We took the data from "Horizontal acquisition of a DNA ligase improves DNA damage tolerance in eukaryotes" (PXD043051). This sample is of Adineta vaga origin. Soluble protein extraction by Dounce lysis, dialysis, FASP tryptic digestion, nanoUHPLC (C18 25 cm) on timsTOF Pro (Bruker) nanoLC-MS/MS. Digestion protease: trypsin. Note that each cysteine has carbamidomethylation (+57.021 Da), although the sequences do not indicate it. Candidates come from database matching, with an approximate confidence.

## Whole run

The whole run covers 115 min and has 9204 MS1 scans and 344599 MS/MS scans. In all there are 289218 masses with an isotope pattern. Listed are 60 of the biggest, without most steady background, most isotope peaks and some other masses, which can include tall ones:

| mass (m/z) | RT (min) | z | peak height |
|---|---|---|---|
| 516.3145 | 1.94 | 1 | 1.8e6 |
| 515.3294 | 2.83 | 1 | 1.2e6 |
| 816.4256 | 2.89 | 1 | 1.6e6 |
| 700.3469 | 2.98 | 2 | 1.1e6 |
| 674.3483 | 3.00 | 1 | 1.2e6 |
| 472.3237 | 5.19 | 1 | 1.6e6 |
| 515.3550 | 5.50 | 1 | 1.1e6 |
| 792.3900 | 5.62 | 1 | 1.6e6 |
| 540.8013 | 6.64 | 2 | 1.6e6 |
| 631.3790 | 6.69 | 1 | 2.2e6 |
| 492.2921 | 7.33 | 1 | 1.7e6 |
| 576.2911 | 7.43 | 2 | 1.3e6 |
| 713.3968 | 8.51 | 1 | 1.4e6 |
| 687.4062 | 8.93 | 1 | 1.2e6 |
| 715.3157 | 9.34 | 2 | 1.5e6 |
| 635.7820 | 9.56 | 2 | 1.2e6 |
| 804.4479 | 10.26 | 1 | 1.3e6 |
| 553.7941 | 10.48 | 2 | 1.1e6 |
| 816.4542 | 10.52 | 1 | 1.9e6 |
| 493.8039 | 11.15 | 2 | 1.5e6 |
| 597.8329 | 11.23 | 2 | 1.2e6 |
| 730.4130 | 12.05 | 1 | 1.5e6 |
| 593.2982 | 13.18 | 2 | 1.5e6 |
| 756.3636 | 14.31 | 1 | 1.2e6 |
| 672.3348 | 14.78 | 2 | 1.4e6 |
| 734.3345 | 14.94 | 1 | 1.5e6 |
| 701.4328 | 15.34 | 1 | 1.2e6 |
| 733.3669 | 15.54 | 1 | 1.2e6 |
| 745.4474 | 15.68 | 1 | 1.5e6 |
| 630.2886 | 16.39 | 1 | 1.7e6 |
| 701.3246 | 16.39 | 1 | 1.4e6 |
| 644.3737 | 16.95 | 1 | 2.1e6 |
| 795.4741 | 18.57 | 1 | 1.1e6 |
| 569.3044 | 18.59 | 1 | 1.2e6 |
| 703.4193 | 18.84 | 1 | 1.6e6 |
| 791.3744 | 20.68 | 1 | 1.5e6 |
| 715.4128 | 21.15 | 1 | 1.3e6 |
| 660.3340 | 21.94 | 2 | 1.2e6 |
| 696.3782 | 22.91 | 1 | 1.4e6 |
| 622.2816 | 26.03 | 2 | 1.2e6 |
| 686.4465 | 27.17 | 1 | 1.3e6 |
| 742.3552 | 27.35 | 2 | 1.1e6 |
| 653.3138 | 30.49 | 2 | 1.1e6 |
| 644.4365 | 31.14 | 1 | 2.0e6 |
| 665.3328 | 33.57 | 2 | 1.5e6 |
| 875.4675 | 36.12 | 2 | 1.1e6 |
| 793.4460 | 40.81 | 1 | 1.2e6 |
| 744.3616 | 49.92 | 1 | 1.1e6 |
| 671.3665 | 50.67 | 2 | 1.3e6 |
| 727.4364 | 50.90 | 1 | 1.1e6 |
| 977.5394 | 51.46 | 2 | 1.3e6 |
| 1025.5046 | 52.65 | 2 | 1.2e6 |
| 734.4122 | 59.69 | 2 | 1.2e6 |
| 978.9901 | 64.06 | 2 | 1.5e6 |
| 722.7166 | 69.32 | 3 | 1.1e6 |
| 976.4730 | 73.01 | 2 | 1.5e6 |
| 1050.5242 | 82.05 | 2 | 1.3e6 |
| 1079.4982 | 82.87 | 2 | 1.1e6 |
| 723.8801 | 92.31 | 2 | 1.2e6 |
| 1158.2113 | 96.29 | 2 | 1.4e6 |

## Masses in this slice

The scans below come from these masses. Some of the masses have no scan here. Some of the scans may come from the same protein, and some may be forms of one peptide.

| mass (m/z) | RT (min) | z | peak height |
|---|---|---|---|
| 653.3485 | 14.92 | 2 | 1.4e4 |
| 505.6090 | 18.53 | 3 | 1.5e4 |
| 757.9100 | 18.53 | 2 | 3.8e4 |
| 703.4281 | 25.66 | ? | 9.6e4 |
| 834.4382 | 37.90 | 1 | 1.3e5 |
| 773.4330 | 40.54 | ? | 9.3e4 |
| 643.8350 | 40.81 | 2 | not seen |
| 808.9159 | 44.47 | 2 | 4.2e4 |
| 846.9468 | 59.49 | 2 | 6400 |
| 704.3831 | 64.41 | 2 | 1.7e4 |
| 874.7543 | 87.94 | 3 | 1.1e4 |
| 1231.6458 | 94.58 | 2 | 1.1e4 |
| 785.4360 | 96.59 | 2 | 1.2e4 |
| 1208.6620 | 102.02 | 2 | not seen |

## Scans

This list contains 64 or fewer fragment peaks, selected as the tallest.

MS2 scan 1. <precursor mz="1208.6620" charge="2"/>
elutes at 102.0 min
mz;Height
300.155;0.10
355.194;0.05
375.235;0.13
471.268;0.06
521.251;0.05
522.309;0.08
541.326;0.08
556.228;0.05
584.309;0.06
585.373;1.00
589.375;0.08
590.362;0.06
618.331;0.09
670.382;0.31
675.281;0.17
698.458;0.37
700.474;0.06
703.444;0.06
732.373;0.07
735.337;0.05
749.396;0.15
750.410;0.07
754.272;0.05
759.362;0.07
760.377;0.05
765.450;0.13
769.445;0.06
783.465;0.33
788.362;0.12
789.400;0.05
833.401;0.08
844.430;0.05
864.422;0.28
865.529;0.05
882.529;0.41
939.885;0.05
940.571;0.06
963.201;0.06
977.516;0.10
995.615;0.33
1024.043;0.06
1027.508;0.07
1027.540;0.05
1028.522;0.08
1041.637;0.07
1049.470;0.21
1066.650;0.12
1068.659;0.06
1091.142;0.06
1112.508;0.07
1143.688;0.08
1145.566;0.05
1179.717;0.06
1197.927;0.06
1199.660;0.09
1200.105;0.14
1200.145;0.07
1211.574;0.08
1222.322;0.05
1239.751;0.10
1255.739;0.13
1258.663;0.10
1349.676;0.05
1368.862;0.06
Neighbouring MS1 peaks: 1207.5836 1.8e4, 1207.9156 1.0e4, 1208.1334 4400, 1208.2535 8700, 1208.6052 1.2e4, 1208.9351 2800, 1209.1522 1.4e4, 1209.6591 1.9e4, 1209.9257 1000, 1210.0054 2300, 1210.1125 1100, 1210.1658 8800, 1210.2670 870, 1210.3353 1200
Sequences that fit: {"SAVLGLEIVLADGSLLDCLTSLR isolated at M+1": "99%"}
Fragment annotation: internal GLE = 300.16, y3 = 375.24, b6 = 541.33, y5 = 589.38, b7 = 670.38, y6-NH3 = 732.37, y6 = 749.40, b8-H2O = 765.45, b8 = 783.47, y7 = 864.42, b9 = 882.53, y8 = 977.52, b10 = 995.62, b11 = 1066.65, prec-NH3²⁺ = 1199.66, y12 = 1349.68

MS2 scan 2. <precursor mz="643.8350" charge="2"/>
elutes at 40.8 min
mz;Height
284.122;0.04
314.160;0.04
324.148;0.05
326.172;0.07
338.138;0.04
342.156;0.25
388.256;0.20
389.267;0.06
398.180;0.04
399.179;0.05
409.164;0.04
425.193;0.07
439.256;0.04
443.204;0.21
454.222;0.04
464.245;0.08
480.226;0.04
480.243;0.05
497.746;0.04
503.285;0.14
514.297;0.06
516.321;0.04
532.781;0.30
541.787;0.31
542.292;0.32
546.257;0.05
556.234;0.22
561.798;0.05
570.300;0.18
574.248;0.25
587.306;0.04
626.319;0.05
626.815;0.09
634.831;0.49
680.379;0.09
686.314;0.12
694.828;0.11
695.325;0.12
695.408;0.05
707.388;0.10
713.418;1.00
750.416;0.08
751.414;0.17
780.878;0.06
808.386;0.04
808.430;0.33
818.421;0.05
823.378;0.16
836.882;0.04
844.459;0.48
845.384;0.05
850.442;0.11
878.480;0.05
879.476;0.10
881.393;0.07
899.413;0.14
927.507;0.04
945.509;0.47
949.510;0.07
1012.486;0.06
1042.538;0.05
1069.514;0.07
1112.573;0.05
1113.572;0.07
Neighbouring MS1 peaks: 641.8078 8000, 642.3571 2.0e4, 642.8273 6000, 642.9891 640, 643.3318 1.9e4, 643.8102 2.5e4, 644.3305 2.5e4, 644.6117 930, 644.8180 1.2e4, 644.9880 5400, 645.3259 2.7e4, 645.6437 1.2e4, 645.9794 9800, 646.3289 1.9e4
Sequences that fit: {"FGHTMPIDLGAK": "99%"}
Fragment annotation: a3 = 314.16, b3-H2O = 324.15, internal PID = 326.17, b3 = 342.16, y4 = 388.26, b4-H2O = 425.19, internal PIDL = 439.26, b4 = 443.20, b9-H2O²⁺ = 497.75, y5 = 503.29, y10-H2O²⁺ = 532.78, y10²⁺ = 541.79, y10²⁺ M+1 = 542.29, b5-H2O = 556.23, y11²⁺ = 570.30, b5 = 574.25, prec-H2O²⁺ = 634.83, y7-H2O = 695.41, y7 = 713.42, y8 = 844.46, b8-H2O = 881.39, b8 = 899.41, y9-H2O = 927.51, y9 = 945.51, b9 = 1012.49, b10 = 1069.51

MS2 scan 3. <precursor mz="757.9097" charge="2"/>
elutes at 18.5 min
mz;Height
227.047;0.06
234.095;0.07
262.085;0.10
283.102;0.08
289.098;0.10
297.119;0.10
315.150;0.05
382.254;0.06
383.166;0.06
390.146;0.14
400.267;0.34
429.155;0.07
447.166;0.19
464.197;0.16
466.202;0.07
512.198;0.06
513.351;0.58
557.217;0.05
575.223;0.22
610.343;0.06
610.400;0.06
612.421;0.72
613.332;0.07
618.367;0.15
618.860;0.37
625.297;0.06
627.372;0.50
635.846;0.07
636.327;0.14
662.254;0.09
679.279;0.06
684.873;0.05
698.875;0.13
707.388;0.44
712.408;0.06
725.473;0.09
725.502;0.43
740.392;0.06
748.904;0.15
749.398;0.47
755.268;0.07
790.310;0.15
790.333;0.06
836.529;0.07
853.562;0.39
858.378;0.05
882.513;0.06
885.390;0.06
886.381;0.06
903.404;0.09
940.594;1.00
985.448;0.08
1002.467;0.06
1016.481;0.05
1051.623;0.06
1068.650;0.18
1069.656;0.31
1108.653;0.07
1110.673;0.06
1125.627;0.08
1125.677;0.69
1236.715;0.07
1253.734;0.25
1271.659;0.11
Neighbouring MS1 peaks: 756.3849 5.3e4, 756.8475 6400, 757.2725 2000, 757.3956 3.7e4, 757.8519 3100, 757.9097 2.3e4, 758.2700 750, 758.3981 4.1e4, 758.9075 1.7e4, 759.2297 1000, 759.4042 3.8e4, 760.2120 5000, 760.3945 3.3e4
Sequences that fit: {"TCQGQSQLVLRPK": "99%"}
Fragment annotation: a2 = 234.10, b2 = 262.09, internal CQ = 289.10, y3-H2O = 382.25, b3 = 390.15, y3 = 400.27, b4-H2O = 429.16, b4 = 447.17, y4 = 513.35, b5-H2O = 557.22, b5 = 575.22, y5 = 612.42, y11-H2O²⁺ = 618.37, y11-NH3²⁺ = 618.86, y11²⁺ = 627.37, b11²⁺ = 636.33, b6 = 662.25, y12-NH3²⁺ = 698.88, y12²⁺ = 707.39, y6 = 725.50, prec-H2O²⁺ = 748.90, prec-NH3²⁺ = 749.40, b7 = 790.31, y7-NH3 = 836.53, y7 = 853.56, b8-H2O = 885.39, b8-NH3 = 886.38, b8 = 903.40, y8 = 940.59, b9-NH3 = 985.45, b9 = 1002.47, y9-NH3 = 1051.62, y9 = 1068.65, y10-NH3 = 1108.65, y10 = 1125.68, y11-NH3 = 1236.72, y11 = 1253.73, b11 = 1271.66

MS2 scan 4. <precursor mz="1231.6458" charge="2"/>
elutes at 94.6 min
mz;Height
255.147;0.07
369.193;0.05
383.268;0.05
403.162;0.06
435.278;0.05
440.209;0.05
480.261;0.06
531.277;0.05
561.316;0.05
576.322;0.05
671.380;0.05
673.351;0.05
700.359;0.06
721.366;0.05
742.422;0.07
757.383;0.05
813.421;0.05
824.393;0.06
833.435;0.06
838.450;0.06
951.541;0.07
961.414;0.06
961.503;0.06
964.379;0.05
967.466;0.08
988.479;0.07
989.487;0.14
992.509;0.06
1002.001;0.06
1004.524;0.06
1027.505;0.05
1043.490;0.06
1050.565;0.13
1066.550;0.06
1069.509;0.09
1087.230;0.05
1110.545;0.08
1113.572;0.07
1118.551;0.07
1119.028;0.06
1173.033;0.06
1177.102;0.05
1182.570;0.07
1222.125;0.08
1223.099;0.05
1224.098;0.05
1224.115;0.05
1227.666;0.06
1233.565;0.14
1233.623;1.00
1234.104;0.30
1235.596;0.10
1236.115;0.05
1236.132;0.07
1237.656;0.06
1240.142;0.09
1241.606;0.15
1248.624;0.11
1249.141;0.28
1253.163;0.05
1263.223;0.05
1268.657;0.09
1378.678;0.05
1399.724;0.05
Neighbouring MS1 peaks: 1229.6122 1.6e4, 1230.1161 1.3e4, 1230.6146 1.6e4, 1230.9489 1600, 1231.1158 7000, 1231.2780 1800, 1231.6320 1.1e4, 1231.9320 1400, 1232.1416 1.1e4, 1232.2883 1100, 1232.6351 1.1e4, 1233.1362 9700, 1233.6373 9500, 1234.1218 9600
Sequences that fit: none found

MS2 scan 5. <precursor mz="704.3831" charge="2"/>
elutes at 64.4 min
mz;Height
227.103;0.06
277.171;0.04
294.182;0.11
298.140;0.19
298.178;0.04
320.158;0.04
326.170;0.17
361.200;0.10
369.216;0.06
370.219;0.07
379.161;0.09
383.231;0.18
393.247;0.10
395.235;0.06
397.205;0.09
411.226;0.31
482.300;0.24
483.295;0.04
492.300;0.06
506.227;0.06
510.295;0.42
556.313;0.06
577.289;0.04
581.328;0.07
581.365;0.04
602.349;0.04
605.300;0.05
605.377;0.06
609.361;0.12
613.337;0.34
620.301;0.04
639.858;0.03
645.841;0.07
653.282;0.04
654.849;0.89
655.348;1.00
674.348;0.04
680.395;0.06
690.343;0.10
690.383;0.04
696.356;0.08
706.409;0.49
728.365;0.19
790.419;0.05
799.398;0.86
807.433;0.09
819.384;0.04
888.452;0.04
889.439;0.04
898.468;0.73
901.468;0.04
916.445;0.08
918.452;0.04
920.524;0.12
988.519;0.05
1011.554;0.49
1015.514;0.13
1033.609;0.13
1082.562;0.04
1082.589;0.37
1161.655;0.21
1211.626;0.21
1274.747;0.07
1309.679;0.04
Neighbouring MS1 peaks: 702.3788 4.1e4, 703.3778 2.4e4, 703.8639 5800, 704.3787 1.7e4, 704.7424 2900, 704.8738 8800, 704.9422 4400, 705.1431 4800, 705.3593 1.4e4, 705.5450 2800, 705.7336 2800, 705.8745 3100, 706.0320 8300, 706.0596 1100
Sequences that fit: {"VPEALVADGYVFK": "99%"}
Fragment annotation: internal PE = 227.10, y2 = 294.18, internal PEA = 298.14, a3 = 298.18, b3 = 326.17, a4 = 369.22, y3 = 393.25, b4 = 397.21, internal PEAL = 411.23, a5 = 482.30, b5 = 510.30, y4 = 556.31, internal PEALVA = 581.33, a6 = 581.37, b6 = 609.36, y5 = 613.34, y12-H2O²⁺ = 645.84, y12²⁺ = 654.85, y12²⁺ M+1 = 655.35, b7 = 680.40, y6 = 728.37, y7 = 799.40, y8 = 898.47, y9 = 1011.55, b10 = 1015.51, y10 = 1082.59, y11 = 1211.63

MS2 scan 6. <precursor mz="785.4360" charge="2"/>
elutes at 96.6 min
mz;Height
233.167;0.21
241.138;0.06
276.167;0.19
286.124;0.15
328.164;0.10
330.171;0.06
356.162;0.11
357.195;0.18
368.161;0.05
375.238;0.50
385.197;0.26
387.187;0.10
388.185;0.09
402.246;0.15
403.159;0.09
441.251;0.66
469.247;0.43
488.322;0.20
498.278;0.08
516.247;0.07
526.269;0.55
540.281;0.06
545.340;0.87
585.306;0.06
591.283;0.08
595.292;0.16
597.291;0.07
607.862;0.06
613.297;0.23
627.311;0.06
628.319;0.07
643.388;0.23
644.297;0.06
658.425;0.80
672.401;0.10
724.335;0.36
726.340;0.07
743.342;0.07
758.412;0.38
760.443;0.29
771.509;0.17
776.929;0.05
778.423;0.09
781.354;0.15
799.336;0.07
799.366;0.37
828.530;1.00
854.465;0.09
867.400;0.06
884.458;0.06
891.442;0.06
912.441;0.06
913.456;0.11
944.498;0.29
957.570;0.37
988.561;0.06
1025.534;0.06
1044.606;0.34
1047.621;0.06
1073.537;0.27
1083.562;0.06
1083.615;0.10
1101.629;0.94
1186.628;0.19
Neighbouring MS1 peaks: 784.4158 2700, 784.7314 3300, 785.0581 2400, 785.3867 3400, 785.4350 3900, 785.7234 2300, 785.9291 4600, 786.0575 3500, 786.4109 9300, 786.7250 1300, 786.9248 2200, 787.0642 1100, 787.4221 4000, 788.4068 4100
Sequences that fit: {"(pyro)-QPFIGSEGILGIVTR": "99%"}
Fragment annotation: y2 = 276.17, a3 = 328.16, b3 = 356.16, y3 = 375.24, internal IGSE = 387.19, a4 = 441.25, b4 = 469.25, y4 = 488.32, b5 = 526.27, y5 = 545.34, a6 = 585.31, b6-H2O = 595.29, y12²⁺ = 607.86, b6 = 613.30, y6 = 658.43, b7-H2O = 724.34, y7 = 771.51, prec-NH3²⁺ = 776.93, b8-H2O = 781.35, b8 = 799.37, y8 = 828.53, a9 = 884.46, b9 = 912.44, y9 = 957.57, b10 = 1025.53, y10 = 1044.61, y11-H2O = 1083.62, y11 = 1101.63

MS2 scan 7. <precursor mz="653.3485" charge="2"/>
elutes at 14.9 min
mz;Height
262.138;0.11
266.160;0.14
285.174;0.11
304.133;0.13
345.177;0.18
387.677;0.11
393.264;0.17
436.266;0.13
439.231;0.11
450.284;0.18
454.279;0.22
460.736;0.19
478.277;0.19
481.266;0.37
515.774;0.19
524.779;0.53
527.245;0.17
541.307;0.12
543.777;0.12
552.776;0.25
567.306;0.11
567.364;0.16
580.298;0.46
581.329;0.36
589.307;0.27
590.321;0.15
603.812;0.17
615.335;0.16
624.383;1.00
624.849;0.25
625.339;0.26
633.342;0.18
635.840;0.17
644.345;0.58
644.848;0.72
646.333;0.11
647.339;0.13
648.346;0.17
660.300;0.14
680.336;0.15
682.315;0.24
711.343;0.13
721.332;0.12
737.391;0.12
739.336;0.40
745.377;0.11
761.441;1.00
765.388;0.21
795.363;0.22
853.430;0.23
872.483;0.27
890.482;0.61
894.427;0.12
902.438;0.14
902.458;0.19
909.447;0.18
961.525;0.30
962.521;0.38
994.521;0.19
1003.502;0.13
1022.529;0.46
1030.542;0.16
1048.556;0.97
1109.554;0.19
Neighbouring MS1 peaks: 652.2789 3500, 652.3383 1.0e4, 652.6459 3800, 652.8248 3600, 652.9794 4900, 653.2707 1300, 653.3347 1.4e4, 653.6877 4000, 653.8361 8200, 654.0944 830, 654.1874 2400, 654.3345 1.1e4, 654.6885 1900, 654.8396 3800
Sequences that fit: unidentified

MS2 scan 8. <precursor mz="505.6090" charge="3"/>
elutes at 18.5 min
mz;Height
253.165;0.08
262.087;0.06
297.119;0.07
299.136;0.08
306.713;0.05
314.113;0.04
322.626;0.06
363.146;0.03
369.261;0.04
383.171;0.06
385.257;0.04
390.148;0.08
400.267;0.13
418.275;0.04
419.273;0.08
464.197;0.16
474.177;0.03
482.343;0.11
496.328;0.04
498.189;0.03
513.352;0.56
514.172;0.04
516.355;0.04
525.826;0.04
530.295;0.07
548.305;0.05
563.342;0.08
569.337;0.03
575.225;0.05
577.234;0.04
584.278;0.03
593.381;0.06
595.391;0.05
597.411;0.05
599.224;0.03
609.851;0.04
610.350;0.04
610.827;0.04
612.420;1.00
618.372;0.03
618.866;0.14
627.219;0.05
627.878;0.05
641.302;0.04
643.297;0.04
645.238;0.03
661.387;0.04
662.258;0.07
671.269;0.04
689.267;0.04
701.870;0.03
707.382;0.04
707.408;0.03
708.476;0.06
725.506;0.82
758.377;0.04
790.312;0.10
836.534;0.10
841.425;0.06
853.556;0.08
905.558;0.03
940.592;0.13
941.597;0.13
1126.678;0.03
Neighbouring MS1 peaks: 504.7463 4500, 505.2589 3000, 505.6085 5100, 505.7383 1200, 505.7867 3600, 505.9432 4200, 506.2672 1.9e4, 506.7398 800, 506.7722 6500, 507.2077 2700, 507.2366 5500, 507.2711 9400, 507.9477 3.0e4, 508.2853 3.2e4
The same neutral mass as scan 3, at another charge and at about the same time. The peaks in common include that scan's b7, y3, y4, y5, y6, y7, y8 and y12²⁺.
Sequences that fit: {"TCQGQSQLVLRPK": "99%"}
Fragment annotation: b2 = 262.09, y5²⁺ = 306.71, internal VLR = 369.26, b3 = 390.15, y3 = 400.27, internal CQGQ = 474.18, internal LVLR = 482.34, y4-NH3 = 496.33, y4 = 513.35, y9-H2O²⁺ = 525.83, y10²⁺ = 563.34, b5 = 575.23, y5-NH3 = 595.39, y5 = 612.42, y11-H2O²⁺ = 618.37, b6-NH3 = 645.24, b6 = 662.26, y12²⁺ = 707.38, y6-NH3 = 708.48, y6 = 725.51, b7 = 790.31, y7-NH3 = 836.53, y7 = 853.56, y8 = 940.59, y8 M+1 = 941.60

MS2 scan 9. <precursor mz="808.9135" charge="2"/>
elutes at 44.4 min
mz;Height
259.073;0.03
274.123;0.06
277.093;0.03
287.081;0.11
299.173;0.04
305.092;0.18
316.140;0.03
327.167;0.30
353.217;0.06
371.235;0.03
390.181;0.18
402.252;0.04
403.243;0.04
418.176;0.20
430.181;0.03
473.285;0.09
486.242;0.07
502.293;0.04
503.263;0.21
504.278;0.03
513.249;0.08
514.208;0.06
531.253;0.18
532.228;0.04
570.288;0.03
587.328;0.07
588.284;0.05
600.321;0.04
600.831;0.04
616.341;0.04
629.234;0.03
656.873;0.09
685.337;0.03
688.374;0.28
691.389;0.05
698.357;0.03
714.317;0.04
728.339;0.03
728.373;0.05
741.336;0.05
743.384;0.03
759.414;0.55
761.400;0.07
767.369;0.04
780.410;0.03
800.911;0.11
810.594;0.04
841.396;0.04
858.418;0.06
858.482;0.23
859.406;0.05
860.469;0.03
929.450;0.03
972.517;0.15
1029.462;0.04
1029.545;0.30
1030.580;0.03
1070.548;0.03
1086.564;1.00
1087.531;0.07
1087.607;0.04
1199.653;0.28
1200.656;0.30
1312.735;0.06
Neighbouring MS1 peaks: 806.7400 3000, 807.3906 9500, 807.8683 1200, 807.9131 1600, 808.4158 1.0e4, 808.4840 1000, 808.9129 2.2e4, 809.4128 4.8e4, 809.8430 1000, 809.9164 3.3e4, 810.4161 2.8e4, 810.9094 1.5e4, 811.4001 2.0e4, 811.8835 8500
Sequences that fit: {"GSCLIGGNVATNAGGLR": "99%"}
Fragment annotation: internal CL = 274.12, a3 = 277.09, b3-H2O = 287.08, internal AGGL = 299.17, b3 = 305.09, a4 = 390.18, y4 = 402.25, b4 = 418.18, y5 = 473.29, b5-H2O = 513.25, y6 = 587.33, b6 = 588.28, y14²⁺ = 656.87, y7 = 688.37, y15-NH3²⁺ = 728.37, b8-H2O = 741.34, y8 = 759.41, y16²⁺ = 780.41, b9-NH3 = 841.40, b9 = 858.42, y9 = 858.48, b10 = 929.45, y10 = 972.52, y11 = 1029.55, y12 = 1086.56, y13 = 1199.65, y13 M+1 = 1200.66, y14 = 1312.74

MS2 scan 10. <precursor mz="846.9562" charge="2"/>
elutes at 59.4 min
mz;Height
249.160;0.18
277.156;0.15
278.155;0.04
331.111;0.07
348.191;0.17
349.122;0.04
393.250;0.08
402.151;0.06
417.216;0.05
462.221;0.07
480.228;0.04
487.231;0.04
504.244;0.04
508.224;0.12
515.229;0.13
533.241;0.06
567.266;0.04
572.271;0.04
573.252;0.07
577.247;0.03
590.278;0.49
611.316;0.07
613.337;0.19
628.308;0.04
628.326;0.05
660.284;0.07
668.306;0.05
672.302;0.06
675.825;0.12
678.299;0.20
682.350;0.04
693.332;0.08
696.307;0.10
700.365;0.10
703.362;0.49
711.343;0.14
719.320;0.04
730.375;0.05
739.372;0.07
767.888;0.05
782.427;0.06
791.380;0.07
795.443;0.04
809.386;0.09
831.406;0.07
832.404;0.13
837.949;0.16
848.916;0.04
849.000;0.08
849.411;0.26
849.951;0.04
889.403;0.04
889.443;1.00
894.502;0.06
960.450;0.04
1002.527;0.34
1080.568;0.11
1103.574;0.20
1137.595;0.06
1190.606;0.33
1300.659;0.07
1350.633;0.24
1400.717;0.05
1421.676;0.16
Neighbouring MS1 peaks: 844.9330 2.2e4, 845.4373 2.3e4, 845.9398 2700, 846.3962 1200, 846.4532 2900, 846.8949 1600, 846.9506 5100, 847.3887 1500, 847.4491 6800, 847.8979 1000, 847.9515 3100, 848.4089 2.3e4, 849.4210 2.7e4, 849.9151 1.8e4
Relative to scan 5, the neutral mass is about 285.15 Da heavier. Shared peaks include scan 5's y3 and y5. Shifted by that mass: scan 5's b3 to 611.32 (b5 here), b4 to 682.35 (b6 here), b5 to 795.44 (b7 here), b6 to 894.50 (b8 here), b10 to 1300.66 (b12 here).
Sequences that fit: {"ERVPEALVADGYVFK": "99%"}
Fragment annotation: y2-NH3 = 277.16, y3 = 393.25, b5 = 611.32, y5 = 613.34, b6 = 682.35, b13²⁺ = 700.37, y6-NH3 = 711.34, y14²⁺ = 782.43, b7 = 795.44, prec-H2O²⁺ = 837.95, b8 = 894.50, b10 = 1080.57, b11 = 1137.60, b12 = 1300.66

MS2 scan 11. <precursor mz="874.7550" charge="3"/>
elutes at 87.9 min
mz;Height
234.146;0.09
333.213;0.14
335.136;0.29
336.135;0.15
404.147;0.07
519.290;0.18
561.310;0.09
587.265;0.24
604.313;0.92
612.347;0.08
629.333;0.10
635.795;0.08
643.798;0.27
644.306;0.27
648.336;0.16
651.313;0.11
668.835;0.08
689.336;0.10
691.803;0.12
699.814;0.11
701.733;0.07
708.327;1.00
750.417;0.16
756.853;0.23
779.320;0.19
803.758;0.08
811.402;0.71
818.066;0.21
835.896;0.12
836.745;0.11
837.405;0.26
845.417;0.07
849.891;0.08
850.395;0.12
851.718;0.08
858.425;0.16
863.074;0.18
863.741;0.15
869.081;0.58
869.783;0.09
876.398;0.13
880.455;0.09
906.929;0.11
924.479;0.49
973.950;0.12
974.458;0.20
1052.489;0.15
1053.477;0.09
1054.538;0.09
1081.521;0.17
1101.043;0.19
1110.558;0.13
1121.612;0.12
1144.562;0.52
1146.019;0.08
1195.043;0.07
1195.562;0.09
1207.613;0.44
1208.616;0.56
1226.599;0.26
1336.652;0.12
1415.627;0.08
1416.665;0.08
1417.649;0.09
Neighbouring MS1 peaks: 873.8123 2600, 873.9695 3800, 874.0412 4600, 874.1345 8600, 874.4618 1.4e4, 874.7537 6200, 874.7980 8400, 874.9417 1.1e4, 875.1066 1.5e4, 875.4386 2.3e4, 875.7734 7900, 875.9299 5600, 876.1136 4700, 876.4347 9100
Sequences that fit: no confident match

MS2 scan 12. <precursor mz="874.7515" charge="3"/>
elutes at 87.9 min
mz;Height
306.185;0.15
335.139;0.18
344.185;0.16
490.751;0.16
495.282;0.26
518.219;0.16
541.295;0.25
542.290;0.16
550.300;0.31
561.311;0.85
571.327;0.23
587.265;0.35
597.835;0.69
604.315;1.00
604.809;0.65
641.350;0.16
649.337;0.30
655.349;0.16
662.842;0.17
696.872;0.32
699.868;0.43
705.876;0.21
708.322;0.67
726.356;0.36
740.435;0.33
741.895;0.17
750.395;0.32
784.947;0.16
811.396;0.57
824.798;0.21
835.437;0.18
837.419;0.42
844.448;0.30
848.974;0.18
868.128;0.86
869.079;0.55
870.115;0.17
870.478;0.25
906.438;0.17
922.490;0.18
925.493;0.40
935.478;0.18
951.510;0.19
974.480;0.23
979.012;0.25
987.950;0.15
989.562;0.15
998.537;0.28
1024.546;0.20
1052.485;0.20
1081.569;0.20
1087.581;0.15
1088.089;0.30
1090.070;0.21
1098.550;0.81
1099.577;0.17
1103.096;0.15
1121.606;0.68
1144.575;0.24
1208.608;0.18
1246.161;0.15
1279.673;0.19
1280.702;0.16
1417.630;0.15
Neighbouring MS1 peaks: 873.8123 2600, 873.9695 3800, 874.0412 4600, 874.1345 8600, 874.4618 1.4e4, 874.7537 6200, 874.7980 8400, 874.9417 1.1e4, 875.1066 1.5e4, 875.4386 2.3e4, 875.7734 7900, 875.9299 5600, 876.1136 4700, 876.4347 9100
Sequences that fit: not identified

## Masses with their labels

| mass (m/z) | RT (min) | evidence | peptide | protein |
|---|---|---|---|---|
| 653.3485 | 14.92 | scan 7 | not assigned | - |
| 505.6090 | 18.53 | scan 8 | TCQGQSQLVLRPK | D-2-hydroxyglutarate dehydrogenase, mitochondrial (A0A815FRX8) |
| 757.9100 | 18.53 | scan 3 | TCQGQSQLVLRPK | D-2-hydroxyglutarate dehydrogenase, mitochondrial (A0A815FRX8) |
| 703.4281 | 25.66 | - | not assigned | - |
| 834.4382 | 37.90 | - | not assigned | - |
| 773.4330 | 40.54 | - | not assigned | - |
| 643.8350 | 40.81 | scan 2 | FGHTMPIDLGAK | D-2-hydroxyglutarate dehydrogenase, mitochondrial (A0A815FRX8) |
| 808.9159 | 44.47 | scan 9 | GSCLIGGNVATNAGGLR | D-2-hydroxyglutarate dehydrogenase, mitochondrial (A0A815FRX8) |
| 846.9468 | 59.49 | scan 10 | ERVPEALVADGYVFK | D-2-hydroxyglutarate dehydrogenase, mitochondrial (A0A815FRX8) |
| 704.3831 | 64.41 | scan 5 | VPEALVADGYVFK | D-2-hydroxyglutarate dehydrogenase, mitochondrial (A0A815FRX8) |
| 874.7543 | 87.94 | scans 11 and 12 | not assigned | - |
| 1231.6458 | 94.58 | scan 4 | not assigned | - |
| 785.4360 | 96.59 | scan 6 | (pyro)-QPFIGSEGILGIVTR | a variant or close relative of D-2-hydroxyglutarate dehydrogenase, mitochondrial (A0A815FRX8) |
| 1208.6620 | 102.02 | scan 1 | SAVLGLEIVLADGSLLDCLTSLR isolated at M+1 | D-2-hydroxyglutarate dehydrogenase, mitochondrial (A0A815FRX8) |

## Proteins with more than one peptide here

- Scans 1, 2, 3, 5, 6, 8, 9 and 10: 7 peptides of D-2-hydroxyglutarate dehydrogenase, mitochondrial (EDS130_LOCUS36951, A0A815FRX8, Adineta ricciae) or of its close relatives.